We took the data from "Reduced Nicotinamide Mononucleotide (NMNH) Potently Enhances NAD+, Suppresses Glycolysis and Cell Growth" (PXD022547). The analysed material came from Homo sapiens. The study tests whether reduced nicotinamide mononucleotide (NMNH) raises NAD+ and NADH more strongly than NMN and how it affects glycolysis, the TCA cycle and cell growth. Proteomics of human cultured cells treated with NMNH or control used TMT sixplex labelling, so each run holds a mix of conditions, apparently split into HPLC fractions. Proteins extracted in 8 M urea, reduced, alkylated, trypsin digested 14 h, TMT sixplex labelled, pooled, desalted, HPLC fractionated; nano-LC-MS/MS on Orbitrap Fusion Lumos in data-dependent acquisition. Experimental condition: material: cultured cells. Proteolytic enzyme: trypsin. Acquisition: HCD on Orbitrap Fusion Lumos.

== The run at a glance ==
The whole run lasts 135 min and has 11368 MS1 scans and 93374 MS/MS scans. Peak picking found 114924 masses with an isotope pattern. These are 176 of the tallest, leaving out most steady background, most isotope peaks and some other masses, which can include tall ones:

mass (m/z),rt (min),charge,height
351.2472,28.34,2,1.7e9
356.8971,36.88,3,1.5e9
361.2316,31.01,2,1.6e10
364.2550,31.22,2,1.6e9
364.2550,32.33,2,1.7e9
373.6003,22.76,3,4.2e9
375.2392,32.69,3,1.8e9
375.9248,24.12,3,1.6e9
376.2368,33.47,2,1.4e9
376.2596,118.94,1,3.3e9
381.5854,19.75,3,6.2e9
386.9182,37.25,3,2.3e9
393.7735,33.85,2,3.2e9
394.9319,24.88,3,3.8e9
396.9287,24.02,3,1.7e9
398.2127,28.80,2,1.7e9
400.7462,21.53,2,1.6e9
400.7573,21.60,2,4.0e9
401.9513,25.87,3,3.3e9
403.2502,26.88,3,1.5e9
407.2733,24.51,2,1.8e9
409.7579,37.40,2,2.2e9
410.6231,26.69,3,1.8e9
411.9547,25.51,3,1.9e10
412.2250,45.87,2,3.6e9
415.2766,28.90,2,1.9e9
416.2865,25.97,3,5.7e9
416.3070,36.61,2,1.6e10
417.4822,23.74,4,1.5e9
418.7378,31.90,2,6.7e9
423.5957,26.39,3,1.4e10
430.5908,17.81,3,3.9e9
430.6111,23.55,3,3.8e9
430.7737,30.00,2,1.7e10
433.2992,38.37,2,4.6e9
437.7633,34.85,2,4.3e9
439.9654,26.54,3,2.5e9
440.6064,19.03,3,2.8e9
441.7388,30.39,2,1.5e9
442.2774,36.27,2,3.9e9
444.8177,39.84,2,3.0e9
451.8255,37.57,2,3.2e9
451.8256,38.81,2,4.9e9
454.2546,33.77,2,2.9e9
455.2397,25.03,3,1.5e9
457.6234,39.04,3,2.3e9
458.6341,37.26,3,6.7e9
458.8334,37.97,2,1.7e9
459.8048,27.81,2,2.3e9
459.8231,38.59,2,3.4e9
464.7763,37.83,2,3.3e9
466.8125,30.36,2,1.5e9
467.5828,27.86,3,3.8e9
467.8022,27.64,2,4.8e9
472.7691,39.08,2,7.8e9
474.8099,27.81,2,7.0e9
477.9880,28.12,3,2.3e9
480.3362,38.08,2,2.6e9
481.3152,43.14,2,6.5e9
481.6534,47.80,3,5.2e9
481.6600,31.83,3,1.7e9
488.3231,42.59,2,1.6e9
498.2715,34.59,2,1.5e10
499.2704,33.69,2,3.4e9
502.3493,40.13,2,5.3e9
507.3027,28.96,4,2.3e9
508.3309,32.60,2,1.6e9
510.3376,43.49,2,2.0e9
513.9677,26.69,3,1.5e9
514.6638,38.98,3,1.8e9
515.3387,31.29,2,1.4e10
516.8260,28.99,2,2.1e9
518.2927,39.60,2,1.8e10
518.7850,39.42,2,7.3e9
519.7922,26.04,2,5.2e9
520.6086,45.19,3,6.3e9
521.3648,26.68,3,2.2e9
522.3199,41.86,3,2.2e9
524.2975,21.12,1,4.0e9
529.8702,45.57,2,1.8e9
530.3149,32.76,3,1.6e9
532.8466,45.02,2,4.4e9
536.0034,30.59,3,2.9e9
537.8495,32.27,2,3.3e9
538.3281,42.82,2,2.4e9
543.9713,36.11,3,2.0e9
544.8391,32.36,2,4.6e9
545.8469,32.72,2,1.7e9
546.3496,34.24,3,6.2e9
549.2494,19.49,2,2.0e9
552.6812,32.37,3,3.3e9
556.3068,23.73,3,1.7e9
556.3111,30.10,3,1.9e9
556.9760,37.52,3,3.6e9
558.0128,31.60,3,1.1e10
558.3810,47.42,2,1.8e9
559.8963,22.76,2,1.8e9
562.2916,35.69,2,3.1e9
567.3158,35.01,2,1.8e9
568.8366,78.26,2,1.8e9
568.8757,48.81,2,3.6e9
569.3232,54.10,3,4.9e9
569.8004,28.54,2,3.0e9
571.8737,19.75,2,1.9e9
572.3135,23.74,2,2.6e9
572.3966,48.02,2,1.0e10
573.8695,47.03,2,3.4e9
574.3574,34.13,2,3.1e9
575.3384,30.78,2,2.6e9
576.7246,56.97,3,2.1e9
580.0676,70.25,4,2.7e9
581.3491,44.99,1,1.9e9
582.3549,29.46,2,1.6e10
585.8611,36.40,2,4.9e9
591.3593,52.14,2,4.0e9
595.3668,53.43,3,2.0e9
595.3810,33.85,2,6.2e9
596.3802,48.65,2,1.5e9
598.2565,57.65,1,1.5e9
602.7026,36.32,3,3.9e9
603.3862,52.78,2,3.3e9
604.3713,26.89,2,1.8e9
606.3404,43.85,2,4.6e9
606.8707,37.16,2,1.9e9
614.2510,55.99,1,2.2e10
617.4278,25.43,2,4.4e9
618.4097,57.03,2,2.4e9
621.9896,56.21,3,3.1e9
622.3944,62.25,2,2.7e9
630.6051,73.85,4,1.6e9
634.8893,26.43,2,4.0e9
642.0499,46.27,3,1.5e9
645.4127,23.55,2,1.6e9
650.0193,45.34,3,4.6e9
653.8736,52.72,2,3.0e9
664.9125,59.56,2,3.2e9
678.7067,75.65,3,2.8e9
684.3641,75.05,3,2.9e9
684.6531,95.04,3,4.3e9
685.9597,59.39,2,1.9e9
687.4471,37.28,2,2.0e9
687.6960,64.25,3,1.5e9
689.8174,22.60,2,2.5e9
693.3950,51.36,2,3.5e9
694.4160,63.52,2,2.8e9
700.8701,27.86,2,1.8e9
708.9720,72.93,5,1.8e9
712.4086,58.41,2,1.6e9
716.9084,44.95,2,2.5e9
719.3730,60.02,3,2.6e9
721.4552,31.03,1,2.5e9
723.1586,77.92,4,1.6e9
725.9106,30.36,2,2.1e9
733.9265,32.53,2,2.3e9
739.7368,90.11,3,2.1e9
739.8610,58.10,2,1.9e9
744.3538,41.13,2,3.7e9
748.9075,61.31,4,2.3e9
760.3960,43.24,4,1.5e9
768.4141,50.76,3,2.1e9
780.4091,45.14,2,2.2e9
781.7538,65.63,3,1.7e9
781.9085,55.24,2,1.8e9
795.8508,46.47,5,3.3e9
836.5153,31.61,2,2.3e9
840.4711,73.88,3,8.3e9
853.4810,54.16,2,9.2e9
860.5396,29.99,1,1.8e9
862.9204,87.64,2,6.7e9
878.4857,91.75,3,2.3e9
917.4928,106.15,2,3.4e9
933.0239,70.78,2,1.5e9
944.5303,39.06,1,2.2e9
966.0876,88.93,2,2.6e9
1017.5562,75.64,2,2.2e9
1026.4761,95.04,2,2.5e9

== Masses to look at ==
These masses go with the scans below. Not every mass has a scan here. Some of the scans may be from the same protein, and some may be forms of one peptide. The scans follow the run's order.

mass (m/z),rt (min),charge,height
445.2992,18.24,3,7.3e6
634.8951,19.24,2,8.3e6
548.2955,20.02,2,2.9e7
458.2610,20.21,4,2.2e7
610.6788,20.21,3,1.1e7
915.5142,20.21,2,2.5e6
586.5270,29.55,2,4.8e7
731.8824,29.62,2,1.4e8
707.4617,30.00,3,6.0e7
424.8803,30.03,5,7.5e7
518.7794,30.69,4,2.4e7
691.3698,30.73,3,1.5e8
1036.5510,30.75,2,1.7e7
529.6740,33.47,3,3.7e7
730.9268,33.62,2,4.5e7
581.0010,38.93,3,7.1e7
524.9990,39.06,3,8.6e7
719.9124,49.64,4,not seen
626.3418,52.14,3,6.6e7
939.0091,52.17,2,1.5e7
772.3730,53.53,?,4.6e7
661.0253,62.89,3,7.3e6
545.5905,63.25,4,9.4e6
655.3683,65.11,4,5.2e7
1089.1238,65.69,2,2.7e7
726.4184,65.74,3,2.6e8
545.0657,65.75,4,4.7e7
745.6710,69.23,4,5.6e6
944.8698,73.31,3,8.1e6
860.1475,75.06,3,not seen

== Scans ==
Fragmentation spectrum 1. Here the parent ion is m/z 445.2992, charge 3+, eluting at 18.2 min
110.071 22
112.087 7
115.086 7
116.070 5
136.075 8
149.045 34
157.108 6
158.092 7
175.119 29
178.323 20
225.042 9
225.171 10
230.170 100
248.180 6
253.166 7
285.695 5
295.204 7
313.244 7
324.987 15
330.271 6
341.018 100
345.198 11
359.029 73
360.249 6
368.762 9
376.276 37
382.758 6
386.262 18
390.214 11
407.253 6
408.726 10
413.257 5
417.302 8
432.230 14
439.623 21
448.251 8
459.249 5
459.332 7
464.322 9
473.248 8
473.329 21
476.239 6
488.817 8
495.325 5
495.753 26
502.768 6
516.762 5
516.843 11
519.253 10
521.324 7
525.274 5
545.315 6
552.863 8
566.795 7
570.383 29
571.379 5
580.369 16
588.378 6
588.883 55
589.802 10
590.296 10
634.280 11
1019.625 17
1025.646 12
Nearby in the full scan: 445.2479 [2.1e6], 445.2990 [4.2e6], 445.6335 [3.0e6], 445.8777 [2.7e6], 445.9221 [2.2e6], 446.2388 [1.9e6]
Marked peaks: H immonium at 110.07, R-NH3 immonium at 112.09, tag ion at 230.17, b2-NH3 at 253.17, y3++ at 285.70, y1 at 376.28, b4++ at 382.76, b3 at 407.25, p-NH3+++ at 439.62, y4++ at 464.32, y2 at 473.33, y3 at 570.38
Candidate sequences:
* RLHK(tmt)PPK(tmt) 0.90

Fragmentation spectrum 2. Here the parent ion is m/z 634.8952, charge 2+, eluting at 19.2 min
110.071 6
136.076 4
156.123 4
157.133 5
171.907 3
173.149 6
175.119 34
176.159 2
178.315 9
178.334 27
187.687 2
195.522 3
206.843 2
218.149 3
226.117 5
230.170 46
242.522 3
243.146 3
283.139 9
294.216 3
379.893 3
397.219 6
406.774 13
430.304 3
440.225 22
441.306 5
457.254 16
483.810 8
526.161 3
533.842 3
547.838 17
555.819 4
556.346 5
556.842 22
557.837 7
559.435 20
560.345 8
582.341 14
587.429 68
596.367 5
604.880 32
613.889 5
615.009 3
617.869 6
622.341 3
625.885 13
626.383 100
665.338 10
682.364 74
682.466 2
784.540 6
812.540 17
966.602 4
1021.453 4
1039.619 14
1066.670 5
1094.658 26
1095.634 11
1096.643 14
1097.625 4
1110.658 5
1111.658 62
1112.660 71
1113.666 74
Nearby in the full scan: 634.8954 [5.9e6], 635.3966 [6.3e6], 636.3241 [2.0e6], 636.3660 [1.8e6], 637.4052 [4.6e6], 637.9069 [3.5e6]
Marked peaks: y1 at 175.12, int(PQ) at 226.12, tag ion at 230.17, int(QPG) at 283.14, y4-NH3 at 440.23, y4 at 457.25, b5++ at 483.81, b6++ at 547.84, a1 at 559.44, b1 at 587.43, p-H2O++ at 625.89, p-NH3++ at 626.38, y6-NH3 at 665.34, y6 at 682.36, a3 at 784.54, b3 at 812.54, b5 at 966.60, a6 at 1066.67, b6 at 1094.66
Candidate sequences:
* (tmt)-K(tmt)PQPGQR 0.45

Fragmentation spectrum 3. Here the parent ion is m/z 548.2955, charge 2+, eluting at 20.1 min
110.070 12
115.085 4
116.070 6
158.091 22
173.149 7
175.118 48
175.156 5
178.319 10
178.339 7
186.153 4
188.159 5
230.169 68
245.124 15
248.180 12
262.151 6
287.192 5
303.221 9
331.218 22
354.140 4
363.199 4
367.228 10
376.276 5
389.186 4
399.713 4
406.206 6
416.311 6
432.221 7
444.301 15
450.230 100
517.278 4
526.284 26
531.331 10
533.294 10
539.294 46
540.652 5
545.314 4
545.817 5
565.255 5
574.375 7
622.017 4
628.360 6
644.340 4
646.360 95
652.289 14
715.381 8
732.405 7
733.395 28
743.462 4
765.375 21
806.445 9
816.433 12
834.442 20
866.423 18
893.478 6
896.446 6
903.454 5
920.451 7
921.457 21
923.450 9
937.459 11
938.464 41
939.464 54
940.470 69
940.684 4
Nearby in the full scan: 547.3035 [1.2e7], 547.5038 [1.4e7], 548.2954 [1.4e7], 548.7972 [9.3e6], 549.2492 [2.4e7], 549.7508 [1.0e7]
Marked peaks: y1-NH3 at 158.09, y1 at 175.12, tag ion at 230.17, y2-NH3 at 245.12, y2 at 262.15, a1 at 303.22, b1 at 331.22, y3 at 363.20, a2 at 416.31, y4-H2O at 432.22, b2 at 444.30, y4 at 450.23, b3 at 531.33, p-H2O++ at 539.29, y5 at 565.26, b4-H2O at 628.36, b4 at 646.36, y6 at 652.29, b5-H2O at 715.38, b5 at 733.40, y7 at 765.38, a6 at 806.45, b6-H2O at 816.43, b6 at 834.44, a7 at 893.48, b7-H2O at 903.45, b7 at 921.46
Candidate sequences:
* (tmt)-TISDSTSR 0.99

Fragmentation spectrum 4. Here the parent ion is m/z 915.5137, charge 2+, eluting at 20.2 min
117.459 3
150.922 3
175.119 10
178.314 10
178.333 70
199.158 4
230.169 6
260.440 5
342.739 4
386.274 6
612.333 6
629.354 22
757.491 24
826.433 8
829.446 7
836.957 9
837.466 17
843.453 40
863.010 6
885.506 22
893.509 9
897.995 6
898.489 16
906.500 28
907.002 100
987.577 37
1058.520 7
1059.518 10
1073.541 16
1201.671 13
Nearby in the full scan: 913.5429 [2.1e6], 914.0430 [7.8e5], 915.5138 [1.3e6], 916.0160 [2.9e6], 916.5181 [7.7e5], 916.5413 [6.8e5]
Marked peaks: y1 at 175.12, tag ion at 230.17, b1 at 386.27, b3-NH3 at 612.33, b3 at 629.35, y4 at 757.49, b5-NH3 at 826.43, b5 at 843.45, p-H2O++ at 906.50, p-NH3++ at 907.00, y6 at 987.58, b7 at 1073.54, y8 at 1201.67
Candidate sequences:
* (tmt)-RQDVDTEPQK(tmt)R 0.99

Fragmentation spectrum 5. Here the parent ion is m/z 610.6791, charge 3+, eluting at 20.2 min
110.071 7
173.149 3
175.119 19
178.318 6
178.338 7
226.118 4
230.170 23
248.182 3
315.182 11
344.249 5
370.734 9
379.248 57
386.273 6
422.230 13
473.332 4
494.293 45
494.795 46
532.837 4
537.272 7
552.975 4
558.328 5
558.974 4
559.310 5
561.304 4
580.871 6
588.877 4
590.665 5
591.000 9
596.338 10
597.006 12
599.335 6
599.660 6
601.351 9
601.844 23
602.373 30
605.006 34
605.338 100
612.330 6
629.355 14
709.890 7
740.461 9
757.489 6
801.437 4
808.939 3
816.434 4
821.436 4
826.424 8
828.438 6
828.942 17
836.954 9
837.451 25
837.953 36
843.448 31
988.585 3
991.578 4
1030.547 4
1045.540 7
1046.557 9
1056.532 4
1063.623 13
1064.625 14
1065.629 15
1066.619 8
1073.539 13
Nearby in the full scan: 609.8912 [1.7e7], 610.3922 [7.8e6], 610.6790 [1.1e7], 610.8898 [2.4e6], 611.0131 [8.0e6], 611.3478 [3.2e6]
The same neutral mass as scan 4, at another charge and at about the same time. The peaks in common include scan 4's b1, b3, b5, b7, y1 and y4.
Marked peaks: y1 at 175.12, tag ion at 230.17, b3++ at 315.18, y4-NH3++ at 370.73, y4++ at 379.25, b1 at 386.27, b5++ at 422.23, y6++ at 494.29, y6++ M+1 at 494.80, b7++ at 537.27, p-NH3+++ at 605.01, b3-NH3 at 612.33, b3 at 629.36, y4-NH3 at 740.46, y4 at 757.49, b5-NH3 at 826.42, b5 at 843.45, b7 at 1073.54
Candidate sequences:
* (tmt)-RQDVDTEPQK(tmt)R 0.99

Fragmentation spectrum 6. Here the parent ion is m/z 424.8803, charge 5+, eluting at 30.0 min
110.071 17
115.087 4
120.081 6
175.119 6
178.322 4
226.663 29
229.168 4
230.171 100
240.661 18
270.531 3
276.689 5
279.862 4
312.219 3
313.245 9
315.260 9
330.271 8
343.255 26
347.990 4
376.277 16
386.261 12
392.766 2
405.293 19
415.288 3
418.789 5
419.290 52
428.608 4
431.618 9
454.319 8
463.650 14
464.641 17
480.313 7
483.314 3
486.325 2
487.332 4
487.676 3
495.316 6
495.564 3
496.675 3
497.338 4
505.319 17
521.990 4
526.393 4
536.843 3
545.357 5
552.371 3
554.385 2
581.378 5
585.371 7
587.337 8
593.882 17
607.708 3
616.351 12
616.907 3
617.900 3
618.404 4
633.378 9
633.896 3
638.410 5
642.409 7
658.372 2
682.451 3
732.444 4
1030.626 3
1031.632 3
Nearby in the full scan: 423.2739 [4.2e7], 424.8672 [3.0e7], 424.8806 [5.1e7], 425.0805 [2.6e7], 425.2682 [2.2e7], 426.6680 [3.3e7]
Marked peaks: H immonium at 110.07, tag ion at 230.17, b2++ at 240.66, b3+++ at 279.86, a1 at 315.26, b1 at 343.26, y1 at 376.28, b3++ at 419.29, y7+++ at 428.61, b6+++ at 463.65, b2 at 480.31, b7+++ at 496.68, y2 at 505.32, y5-NH3++ at 536.84, y5++ at 545.36, int(K(tmt)PP) at 552.37, int(PK(tmt)V) at 554.39, y6-NH3++ at 585.37, y6++ at 593.88, y3-NH3 at 616.35, y3 at 633.38, y7-NH3++ at 633.90, y7++ at 642.41, int(PK(tmt)VQ) at 682.45, y4 at 732.44
Candidate sequences:
* (tmt)-LHK(tmt)PPK(tmt)VQEK(tmt) 0.99

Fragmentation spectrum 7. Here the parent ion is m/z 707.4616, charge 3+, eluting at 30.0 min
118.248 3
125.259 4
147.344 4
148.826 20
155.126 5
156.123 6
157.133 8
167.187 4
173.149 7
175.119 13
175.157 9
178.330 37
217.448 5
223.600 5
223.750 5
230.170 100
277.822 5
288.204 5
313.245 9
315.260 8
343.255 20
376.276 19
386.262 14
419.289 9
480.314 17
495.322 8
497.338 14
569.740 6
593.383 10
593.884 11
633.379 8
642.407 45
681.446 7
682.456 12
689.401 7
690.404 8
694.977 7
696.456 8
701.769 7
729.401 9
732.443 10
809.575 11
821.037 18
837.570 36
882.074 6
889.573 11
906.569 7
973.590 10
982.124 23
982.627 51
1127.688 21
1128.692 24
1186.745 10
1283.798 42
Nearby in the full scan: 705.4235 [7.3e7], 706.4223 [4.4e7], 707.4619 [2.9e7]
Same neutral mass as scan 6, in a different charge state and at about the same time. Recurring here: that scan's b1, b2, b3++, y1, y3, y4, y6++ and y7++.
Marked peaks: tag ion at 230.17, a1 at 315.26, b1 at 343.26, y1 at 376.28, b3++ at 419.29, b2 at 480.31, y9+++ at 593.38, y6++ at 593.88, y3 at 633.38, y7++ at 642.41, b6++ at 694.98, y4 at 732.44, a3 at 809.58, y8++ at 821.04, b3 at 837.57, y9++ at 889.57, y6 at 1186.75, y7 at 1283.80
Candidate sequences:
* (tmt)-LHK(tmt)PPK(tmt)VQEK(tmt) 0.99

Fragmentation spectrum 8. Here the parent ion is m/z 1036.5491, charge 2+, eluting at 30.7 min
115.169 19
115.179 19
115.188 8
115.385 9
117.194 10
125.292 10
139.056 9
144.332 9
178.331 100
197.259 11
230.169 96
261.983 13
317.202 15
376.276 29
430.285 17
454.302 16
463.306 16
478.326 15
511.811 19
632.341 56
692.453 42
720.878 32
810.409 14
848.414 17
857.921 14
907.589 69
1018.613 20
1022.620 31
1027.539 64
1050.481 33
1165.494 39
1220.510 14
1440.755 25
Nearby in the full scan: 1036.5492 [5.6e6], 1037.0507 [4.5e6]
Marked peaks: tag ion at 230.17, b1 at 317.20, y1 at 376.28, b2 at 430.29, y2 at 463.31, b4 at 632.34, y9++ at 720.88, b6 at 848.41, y4 at 907.59, y5 at 1022.62, p-H2O++ at 1027.54, b8 at 1050.48, b9 at 1165.49, y9 at 1440.76
Candidate sequences:
* (tmt)-SLSDSESDDSK(tmt)SK(tmt) 0.99

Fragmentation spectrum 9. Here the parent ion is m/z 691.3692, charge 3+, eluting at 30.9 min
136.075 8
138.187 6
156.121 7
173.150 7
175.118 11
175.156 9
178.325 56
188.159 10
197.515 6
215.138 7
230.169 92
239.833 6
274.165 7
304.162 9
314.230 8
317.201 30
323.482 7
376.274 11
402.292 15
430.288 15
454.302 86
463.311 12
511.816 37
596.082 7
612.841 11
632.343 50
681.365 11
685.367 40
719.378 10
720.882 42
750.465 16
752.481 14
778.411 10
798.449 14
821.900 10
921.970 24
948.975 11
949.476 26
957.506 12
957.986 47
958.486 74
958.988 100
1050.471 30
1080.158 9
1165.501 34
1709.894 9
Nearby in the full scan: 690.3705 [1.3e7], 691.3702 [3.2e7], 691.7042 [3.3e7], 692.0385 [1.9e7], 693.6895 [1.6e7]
Same neutral mass as scan 8, at another charge and at about the same time. The peaks in common include that scan's b1, b2, b4, b8, b9, y1, y2 and y9++.
Marked peaks: tag ion at 230.17, b1 at 317.20, y1 at 376.27, a2 at 402.29, b2 at 430.29, y4++ at 454.30, y2 at 463.31, y5++ at 511.82, y7++ at 612.84, b4 at 632.34, p-H2O+++ at 685.37, b5 at 719.38, y9++ at 720.88, y11++ at 821.90, b8 at 1050.47, b9 at 1165.50
Candidate sequences:
* (tmt)-SLSDSESDDSK(tmt)SK(tmt) 0.99

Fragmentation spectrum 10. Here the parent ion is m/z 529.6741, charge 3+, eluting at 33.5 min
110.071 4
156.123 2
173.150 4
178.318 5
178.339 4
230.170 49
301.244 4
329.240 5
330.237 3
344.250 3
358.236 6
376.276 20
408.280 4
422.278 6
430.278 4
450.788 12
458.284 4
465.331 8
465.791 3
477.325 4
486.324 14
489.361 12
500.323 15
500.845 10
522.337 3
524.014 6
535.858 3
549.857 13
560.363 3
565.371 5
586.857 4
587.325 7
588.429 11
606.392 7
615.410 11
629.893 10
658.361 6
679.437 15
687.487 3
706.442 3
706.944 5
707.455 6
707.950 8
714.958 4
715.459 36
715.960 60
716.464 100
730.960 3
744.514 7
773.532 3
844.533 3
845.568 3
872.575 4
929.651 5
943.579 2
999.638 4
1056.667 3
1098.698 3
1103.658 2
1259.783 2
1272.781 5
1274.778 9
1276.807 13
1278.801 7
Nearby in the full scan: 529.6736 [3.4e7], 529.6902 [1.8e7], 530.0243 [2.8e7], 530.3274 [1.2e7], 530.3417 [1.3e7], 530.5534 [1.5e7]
Marked peaks: tag ion at 230.17, a1 at 301.24, b1 at 329.24, y1 at 376.28, b2 at 458.28, y4++ at 465.33, y5++ at 500.85, y6++ at 565.37, b3 at 587.33, y7++ at 629.89, b4 at 658.36, y4 at 929.65
Candidate sequences:
* (tmt)-VEEAPVK(tmt)K(tmt) 0.90
Apparently also in the isolation window: (tmt)-QK(tmt)QGVVLK(tmt) (3+), giving y2 at 489.36, y3 at 588.43, y5 at 744.51, y6 at 872.58, b5 at 999.64, b6 at 1098.70

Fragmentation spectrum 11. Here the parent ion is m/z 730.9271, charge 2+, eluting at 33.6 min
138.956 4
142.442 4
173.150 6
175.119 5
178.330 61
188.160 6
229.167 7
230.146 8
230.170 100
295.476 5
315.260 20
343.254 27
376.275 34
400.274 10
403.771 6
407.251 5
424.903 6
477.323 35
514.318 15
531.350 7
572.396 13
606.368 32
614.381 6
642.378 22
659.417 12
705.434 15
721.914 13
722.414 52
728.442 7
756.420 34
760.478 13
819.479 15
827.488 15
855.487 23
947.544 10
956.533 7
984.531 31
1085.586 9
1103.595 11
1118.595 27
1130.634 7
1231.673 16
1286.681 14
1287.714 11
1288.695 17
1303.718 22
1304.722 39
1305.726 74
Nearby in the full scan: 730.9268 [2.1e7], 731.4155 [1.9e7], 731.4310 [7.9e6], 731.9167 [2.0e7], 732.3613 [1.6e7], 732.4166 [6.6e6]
Marked peaks: tag ion at 230.17, a1 at 315.26, b1 at 343.25, y1 at 376.28, b2 at 400.27, y2 at 477.32, b3 at 514.32, y3 at 606.37, a4 at 614.38, b4 at 642.38, y4 at 705.43, p-H2O++ at 721.91, p-NH3++ at 722.41, b5 at 756.42, y5 at 819.48, a6 at 827.49, b6 at 855.49, y6 at 947.54, a7 at 956.53, b7 at 984.53, b8 at 1085.59, y8 at 1118.60
Candidate sequences:
* (tmt)-LGNQNVETK(tmt) 0.99

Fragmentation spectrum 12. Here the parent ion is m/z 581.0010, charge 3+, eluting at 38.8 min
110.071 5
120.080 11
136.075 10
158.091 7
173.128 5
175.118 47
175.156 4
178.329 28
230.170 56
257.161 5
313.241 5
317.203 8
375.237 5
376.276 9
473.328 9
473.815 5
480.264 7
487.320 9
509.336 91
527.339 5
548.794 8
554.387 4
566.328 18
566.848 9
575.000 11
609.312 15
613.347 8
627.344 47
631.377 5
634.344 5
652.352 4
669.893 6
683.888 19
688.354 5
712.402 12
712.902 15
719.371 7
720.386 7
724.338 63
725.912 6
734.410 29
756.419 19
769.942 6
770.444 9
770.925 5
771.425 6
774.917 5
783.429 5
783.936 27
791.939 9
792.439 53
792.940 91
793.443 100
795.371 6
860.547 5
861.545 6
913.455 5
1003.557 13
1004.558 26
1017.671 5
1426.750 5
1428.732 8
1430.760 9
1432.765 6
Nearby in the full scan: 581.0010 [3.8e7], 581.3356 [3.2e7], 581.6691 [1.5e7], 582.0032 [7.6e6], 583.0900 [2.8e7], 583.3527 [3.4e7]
Marked peaks: Y immonium at 136.08, y1-NH3 at 158.09, y1 at 175.12, tag ion at 230.17, y2-NH3 at 257.16, b1 at 317.20, y3 at 375.24, y6++ at 473.82, b2 at 480.26, y7++ at 509.34, y8++ at 566.85, p-H2O+++ at 575.00, b3 at 609.31, b7++ at 627.34, y9++ at 631.38, b8++ at 683.89, y10++ at 712.90, b4 at 724.34, b9++ at 734.41, b10++ at 783.94, b5 at 795.37, y7 at 1017.67
Candidate sequences:
* (tmt)-SYEDATK(tmt)ITVR 0.99

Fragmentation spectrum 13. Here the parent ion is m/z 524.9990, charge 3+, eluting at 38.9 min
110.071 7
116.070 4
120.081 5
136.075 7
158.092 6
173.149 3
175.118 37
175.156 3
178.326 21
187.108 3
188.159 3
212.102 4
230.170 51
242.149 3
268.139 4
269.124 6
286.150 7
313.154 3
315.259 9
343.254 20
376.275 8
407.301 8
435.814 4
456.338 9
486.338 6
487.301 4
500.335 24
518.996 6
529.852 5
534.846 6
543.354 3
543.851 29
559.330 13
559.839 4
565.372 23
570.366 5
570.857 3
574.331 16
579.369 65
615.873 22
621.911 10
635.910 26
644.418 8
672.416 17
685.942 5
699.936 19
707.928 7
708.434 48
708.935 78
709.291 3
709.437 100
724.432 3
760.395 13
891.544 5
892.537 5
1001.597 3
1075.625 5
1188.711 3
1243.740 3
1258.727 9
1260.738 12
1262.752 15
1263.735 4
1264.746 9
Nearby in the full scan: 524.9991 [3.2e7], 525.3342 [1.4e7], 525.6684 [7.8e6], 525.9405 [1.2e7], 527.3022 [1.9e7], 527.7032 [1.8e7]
Marked peaks: y1-NH3 at 158.09, y1 at 175.12, tag ion at 230.17, y2-NH3 at 286.15, a1 at 315.26, b1 at 343.25, b3++ at 407.30, b4++ at 435.81, b2 at 456.34, y4 at 487.30, b5++ at 500.34, p-H2O+++ at 519.00, b6-H2O++ at 534.85, b6++ at 543.85, y8++ at 559.33, b7-H2O++ at 570.37, b7-NH3++ at 570.86, y5 at 574.33, b7++ at 579.37, y9++ at 615.87, b8++ at 635.91, b9++ at 699.94, y7 at 760.40
Candidate sequences:
* (tmt)-LLK(tmt)GESALQR 0.99

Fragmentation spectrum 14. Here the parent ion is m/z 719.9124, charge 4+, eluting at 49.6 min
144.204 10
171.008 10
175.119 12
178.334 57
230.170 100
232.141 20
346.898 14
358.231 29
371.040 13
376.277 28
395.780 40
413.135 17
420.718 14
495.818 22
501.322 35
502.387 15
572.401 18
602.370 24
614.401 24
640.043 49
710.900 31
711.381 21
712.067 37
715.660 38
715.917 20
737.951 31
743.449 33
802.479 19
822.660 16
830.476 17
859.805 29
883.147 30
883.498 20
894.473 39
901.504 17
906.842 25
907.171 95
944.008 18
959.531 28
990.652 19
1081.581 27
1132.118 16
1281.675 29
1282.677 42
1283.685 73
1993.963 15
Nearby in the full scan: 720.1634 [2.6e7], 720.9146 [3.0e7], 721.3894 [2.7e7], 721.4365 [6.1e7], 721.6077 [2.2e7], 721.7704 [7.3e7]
Marked peaks: tag ion at 230.17, y1 at 376.28, y3++ at 395.78, y5++ at 495.82, b3 at 501.32, y7++ at 602.37, b4 at 614.40, y14+++ at 640.04, y16+++ at 712.07, p-NH3++++ at 715.66, p-NH3++++ M+1 at 715.92, y10++ at 737.95, b5 at 743.45, y11++ at 802.48, b6 at 830.48, b15++ at 894.47, b16++ at 944.01, b7 at 959.53, y5 at 990.65, y17++ at 1132.12
Candidate sequences:
* (tmt)-ATVLESEGTRESAINVAEGK(tmt)K(tmt) 0.99

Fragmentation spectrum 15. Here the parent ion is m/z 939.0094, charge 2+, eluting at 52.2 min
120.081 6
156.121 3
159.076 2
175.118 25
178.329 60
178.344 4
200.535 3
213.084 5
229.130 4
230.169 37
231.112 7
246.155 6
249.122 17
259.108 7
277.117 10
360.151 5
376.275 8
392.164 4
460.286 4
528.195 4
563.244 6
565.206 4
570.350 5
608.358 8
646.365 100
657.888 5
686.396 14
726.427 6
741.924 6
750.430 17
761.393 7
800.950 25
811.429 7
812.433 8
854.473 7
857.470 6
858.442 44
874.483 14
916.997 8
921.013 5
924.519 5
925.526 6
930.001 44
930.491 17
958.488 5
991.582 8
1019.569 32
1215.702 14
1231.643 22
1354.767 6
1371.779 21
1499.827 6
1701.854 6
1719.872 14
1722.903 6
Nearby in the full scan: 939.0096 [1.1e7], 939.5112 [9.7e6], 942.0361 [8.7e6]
Marked peaks: F immonium at 120.08, y1 at 175.12, int(PD) at 213.08, y2-NH3 at 229.13, tag ion at 230.17, y2 at 246.16, a2 at 249.12, b2-H2O at 259.11, b2 at 277.12, b3-H2O at 360.15, y4 at 460.29, b5 at 563.24, y8++ at 608.36, y5 at 646.37, y9++ at 657.89, y10++ at 686.40, y11++ at 750.43, y6 at 761.39, y12++ at 800.95, y7 at 858.44, y13++ at 874.48, p-H2O++ at 930.00, p-NH3++ at 930.49, b7 at 1019.57, y8 at 1215.70, b9 at 1231.64, y10-NH3 at 1354.77, y10 at 1371.78, y11 at 1499.83
Candidate sequences:
* EFTQGVK(tmt)PDWTIAR 0.99

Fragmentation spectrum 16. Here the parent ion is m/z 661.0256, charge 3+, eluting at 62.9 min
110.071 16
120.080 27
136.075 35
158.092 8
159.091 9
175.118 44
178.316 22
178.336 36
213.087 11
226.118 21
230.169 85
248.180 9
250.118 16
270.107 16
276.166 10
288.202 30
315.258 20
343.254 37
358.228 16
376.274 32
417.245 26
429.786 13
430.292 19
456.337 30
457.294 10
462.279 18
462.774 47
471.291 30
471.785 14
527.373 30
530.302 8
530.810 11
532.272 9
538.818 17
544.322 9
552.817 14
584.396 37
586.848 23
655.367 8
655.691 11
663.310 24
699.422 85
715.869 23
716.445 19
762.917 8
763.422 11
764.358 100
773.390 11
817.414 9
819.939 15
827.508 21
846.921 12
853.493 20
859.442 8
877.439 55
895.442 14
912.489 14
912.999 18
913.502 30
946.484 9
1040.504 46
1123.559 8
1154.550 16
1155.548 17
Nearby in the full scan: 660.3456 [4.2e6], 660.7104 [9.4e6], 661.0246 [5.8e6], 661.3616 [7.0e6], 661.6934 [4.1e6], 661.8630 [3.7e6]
Marked peaks: Y immonium at 136.08, y1-NH3 at 158.09, y1 at 175.12, tag ion at 230.17, y2 at 288.20, y3 at 417.25, b7-H2O++ at 462.28, b7-NH3++ at 462.77, y4 at 532.27, b8++ at 552.82, y5 at 663.31, y6 at 764.36, b6 at 827.51, y7-H2O at 859.44, y7 at 877.44, y8 at 1040.50, y9 at 1154.55, y9 M+1 at 1155.55
Candidate sequences:
* ILAGDK(tmt)NYITMDELR 0.99

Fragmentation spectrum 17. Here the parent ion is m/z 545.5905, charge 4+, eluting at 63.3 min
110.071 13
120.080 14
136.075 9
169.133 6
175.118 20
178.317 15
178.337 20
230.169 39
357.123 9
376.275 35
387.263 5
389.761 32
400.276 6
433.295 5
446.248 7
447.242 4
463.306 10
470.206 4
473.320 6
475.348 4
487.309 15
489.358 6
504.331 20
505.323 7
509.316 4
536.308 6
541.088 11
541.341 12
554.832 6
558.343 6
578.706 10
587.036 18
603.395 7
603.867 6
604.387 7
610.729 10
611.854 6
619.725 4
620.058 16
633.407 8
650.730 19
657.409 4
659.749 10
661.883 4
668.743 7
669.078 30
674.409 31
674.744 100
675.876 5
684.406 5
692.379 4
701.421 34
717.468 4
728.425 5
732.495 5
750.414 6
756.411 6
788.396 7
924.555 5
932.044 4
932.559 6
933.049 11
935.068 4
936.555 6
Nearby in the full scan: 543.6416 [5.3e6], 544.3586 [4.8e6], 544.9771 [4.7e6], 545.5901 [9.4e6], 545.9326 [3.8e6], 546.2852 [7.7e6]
Marked peaks: F immonium at 120.08, y1 at 175.12, tag ion at 230.17, y4++ at 389.76, b2 at 446.25, b5++ at 487.31, p-H2O++++ at 541.09, p-NH3++++ at 541.34, y11+++ at 578.71, b10+++ at 587.04, y8++ at 603.87, b11+++ at 620.06, int(ELGK(tmt)) at 657.41, b12+++ at 669.08, b9++ at 701.42
Candidate sequences:
* (tmt)-SELGK(tmt)LSLDK(tmt)VFR 0.90

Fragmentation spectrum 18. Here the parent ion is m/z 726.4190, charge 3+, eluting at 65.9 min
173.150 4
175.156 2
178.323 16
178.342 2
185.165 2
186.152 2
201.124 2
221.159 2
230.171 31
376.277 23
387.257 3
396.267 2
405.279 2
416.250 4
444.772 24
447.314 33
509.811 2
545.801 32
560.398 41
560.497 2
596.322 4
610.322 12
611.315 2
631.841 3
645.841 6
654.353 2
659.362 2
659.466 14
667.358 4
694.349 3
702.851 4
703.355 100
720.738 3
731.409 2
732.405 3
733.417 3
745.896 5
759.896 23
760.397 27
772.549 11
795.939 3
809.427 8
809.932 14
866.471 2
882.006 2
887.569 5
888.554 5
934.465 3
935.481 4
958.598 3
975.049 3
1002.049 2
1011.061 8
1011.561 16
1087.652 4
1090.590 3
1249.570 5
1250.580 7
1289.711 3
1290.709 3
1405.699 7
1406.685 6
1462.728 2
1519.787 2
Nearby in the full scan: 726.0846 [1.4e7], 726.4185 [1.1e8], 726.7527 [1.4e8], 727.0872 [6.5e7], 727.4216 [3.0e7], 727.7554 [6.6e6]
Marked peaks: tag ion at 230.17, y1 at 376.28, b2++ at 387.26, b1 at 416.25, b3++ at 444.77, y2 at 447.31, b5++ at 545.80, y3 at 560.40, b6++ at 610.32, b7++ at 645.84, y4 at 659.47, b8-H2O++ at 694.35, b8++ at 703.36, p-NH3+++ at 720.74, b9++ at 759.90, b9++ M+1 at 760.40, y5 at 772.55, b10++ at 809.43, b10++ M+1 at 809.93, y6 at 887.57, y8 at 1087.65, b5 at 1090.59, y10 at 1289.71, y10 M+1 at 1290.71, b8 at 1405.70
Candidate sequences:
* (tmt)-WK(tmt)DSDEADLVLAK(tmt) 0.99

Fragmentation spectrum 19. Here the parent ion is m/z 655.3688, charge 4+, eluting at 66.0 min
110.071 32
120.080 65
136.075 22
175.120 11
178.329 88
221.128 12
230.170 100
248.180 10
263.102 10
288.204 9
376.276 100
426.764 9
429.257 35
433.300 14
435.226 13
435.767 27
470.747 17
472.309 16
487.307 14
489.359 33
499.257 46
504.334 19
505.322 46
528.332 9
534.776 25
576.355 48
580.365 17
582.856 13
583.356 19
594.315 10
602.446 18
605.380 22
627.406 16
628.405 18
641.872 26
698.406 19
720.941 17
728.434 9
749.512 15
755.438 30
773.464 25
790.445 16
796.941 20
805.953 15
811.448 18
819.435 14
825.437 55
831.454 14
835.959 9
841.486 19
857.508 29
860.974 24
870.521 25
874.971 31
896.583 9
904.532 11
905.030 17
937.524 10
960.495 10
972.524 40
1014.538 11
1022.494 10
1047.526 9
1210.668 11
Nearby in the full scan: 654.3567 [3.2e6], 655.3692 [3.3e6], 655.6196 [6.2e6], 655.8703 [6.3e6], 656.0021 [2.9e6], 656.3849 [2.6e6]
Marked peaks: F immonium at 120.08, tag ion at 230.17, y1 at 376.28, b5++ at 429.26, y2-H2O at 487.31, y2 at 505.32, y3 at 576.36, b9++ at 641.87, b10++ at 698.41, b11++ at 755.44, y5 at 790.45, b12-H2O++ at 796.94, b12++ at 805.95, b13++ at 841.49, b5 at 857.51, y6 at 937.52, b15++ at 972.52
Candidate sequences:
* LRK(tmt)DDPLTNLNTAFDVAEK(tmt) 0.99

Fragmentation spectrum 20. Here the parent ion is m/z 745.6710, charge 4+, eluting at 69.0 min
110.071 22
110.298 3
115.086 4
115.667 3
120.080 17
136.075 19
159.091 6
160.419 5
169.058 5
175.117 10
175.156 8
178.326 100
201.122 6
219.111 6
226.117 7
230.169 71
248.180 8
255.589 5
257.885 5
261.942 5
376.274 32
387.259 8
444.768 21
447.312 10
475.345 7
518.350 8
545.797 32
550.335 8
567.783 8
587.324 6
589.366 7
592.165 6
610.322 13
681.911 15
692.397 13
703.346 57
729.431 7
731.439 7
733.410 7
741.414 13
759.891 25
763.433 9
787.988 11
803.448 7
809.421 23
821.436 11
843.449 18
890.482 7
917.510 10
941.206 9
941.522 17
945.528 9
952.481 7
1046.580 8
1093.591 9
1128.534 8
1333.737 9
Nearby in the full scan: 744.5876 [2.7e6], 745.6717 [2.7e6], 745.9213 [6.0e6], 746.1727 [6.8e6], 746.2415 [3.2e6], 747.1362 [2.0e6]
Relative to scan 18, this peptide measures about 802.42 Da heavier. The peaks in common include scan 18's b2++, b3++, b5++, b6++, b8++, b9++, b10++ and y1.
Marked peaks: W immonium at 159.09, tag ion at 230.17, y1 at 376.27, b2++ at 387.26, b3++ at 444.77, b5++ at 545.80, b6++ at 610.32, y8++ at 681.91, y4 at 692.40, b8++ at 703.35, y9++ at 731.44, p-NH3++++ at 741.41, b9++ at 759.89, b14+++ at 763.43, y10++ at 787.99, b10++ at 809.42, y5 at 821.44, y13++ at 945.53, y15++ at 1046.58
Candidate sequences:
* (tmt)-WK(tmt)DSDEADLVLAK(tmt)EANMK(tmt) 0.99

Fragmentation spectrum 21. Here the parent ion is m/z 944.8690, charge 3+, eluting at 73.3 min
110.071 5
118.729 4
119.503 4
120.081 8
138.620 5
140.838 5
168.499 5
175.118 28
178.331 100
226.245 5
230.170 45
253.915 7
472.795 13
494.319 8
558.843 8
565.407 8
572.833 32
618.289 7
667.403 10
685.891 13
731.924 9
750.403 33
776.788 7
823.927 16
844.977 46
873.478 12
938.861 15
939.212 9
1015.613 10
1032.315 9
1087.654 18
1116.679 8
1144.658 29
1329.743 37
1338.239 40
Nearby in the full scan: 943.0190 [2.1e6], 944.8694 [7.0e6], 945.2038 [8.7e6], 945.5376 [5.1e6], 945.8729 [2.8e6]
Marked peaks: F immonium at 120.08, y1 at 175.12, tag ion at 230.17, b4++ at 472.80, b6++ at 572.83, y9++ at 667.40, b8++ at 685.89, y10++ at 731.92, b9++ at 750.40, b10++ at 823.93, y12++ at 844.98, b11++ at 873.48, p-H2O+++ at 938.86, b5 at 1015.61, y7 at 1087.65, b6 at 1144.66, b17++ at 1329.74
Candidate sequences:
* (tmt)-K(tmt)VEEAEPEEFVVEK(tmt)VLDR 0.90

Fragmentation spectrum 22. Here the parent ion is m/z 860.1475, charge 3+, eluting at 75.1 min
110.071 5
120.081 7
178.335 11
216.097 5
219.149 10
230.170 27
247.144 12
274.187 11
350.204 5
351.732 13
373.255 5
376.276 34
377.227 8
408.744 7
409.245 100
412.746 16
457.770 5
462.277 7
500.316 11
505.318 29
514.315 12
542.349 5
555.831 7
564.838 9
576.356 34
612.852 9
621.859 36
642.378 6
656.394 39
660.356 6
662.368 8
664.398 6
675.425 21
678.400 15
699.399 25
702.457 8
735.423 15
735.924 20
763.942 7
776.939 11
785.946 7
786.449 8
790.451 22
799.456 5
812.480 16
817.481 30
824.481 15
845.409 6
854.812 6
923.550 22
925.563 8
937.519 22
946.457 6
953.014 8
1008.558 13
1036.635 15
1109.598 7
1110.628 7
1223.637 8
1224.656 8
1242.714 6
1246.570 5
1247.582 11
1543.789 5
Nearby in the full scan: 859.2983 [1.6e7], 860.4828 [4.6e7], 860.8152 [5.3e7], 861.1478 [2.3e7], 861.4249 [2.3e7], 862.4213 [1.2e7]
Relative to scan 19, the neutral mass is about 40.03 Da lighter. The peaks in common include scan 19's y1, y2, y3, y5 and y6. Moved by the same mass, divided by the ion's charge: scan 19's b5 to 817.48 (b3 here), b5++ to 409.25 (b3++ here), b9++ to 621.86 (b7++ here), b10++ to 678.40 (b8++ here), b11++ to 735.42 (b9++ here).
Marked peaks: F immonium at 120.08, int(TN) at 216.10, tag ion at 230.17, b2++ at 351.73, y1 at 376.28, b3++ at 409.25, b4++ at 457.77, y2 at 505.32, b5++ at 514.32, b6-H2O++ at 555.83, b6++ at 564.84, y3 at 576.36, b7-H2O++ at 612.85, b7++ at 621.86, y10-NH3++ at 660.36, y4 at 675.43, b8++ at 678.40, b2 at 702.46, b9++ at 735.42, b9++ M+1 at 735.92, b10-H2O++ at 776.94, b10++ at 785.95, b10++ M+1 at 786.45, y5 at 790.45, b3 at 817.48, y6 at 937.52, y7 at 1008.56, y8 at 1109.60, y9 at 1223.64, b7 at 1242.71
Candidate sequences:
* (tmt)-K(tmt)DDPLTNLNTAFDVAEK(tmt) 0.99

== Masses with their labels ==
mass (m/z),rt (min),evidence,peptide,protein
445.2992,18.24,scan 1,RLHK(tmt)PPK(tmt),ACTN1
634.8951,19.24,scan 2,(tmt)-K(tmt)PQPGQR (only a guess),"ACAP2, if the peptide is right"
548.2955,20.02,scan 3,(tmt)-TISDSTSR,ZC3H13
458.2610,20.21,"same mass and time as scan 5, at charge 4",(tmt)-RQDVDTEPQK(tmt)R,ZC3H13
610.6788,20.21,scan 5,(tmt)-RQDVDTEPQK(tmt)R,ZC3H13
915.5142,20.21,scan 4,(tmt)-RQDVDTEPQK(tmt)R,ZC3H13
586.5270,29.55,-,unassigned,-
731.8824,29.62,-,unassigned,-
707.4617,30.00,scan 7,(tmt)-LHK(tmt)PPK(tmt)VQEK(tmt),ACTN1
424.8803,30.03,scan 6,(tmt)-LHK(tmt)PPK(tmt)VQEK(tmt),ACTN1
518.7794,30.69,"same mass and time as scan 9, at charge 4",(tmt)-SLSDSESDDSK(tmt)SK(tmt),CBX3
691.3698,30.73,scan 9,(tmt)-SLSDSESDDSK(tmt)SK(tmt),CBX3
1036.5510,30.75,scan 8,(tmt)-SLSDSESDDSK(tmt)SK(tmt),CBX3
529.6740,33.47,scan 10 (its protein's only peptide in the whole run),(tmt)-VEEAPVK(tmt)K(tmt),BOD1L1 (rests on one peptide)
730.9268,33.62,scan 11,(tmt)-LGNQNVETK(tmt),MAIP1
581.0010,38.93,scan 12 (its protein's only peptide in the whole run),(tmt)-SYEDATK(tmt)ITVR,RPA1 (rests on one peptide)
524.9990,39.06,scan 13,(tmt)-LLK(tmt)GESALQR,ACAP2
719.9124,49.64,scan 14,(tmt)-ATVLESEGTRESAINVAEGK(tmt)K(tmt),STOML2
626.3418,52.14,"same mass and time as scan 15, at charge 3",EFTQGVK(tmt)PDWTIAR,MAIP1
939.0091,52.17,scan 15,EFTQGVK(tmt)PDWTIAR,MAIP1
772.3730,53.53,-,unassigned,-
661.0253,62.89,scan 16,ILAGDK(tmt)NYITMDELR,ACTN1
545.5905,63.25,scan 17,(tmt)-SELGK(tmt)LSLDK(tmt)VFR,STOML2
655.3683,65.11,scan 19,LRK(tmt)DDPLTNLNTAFDVAEK(tmt),ACTN1
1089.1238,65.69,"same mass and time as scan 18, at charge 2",(tmt)-WK(tmt)DSDEADLVLAK(tmt),CBX3
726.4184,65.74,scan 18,(tmt)-WK(tmt)DSDEADLVLAK(tmt),CBX3
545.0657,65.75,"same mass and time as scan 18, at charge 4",(tmt)-WK(tmt)DSDEADLVLAK(tmt),CBX3
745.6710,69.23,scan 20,(tmt)-WK(tmt)DSDEADLVLAK(tmt)EANMK(tmt),CBX3
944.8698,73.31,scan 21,(tmt)-K(tmt)VEEAEPEEFVVEK(tmt)VLDR,CBX3
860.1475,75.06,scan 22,(tmt)-K(tmt)DDPLTNLNTAFDVAEK(tmt),ACTN1

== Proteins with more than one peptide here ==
- Scans 1, 6, 7, 16, 19 and 22: 5 peptides of Alpha-actinin-1 (ACTN1, P12814). These scans cover residues 196-214, 321-331 and 835-849 of its 892 residues.
- Scans 3, 4 and 5: 2 peptides of Zinc finger CCCH domain-containing protein 13 (ZC3H13, Q5T200). These scans cover residues 15-22 and 93-103 of its 1668 residues.
- Scans 8, 9, 18, 20 and 21: 4 peptides of Chromobox protein homolog 3 (CBX3, Q13185). These scans cover residues 21-38, 93-105 and 142-159 of its 183 residues.
- Scans 11 and 15: 2 peptides of m-AAA protease-interacting protein 1, mitochondrial (MAIP1, Q8WWC4). These scans cover residues 250-258 and 270-283 of its 291 residues.
- Scans 14 and 17: 2 peptides of Stomatin-like protein 2, mitochondrial (STOML2, Q9UJZ1). These scans cover residues 136-148 and 202-222 of its 356 residues.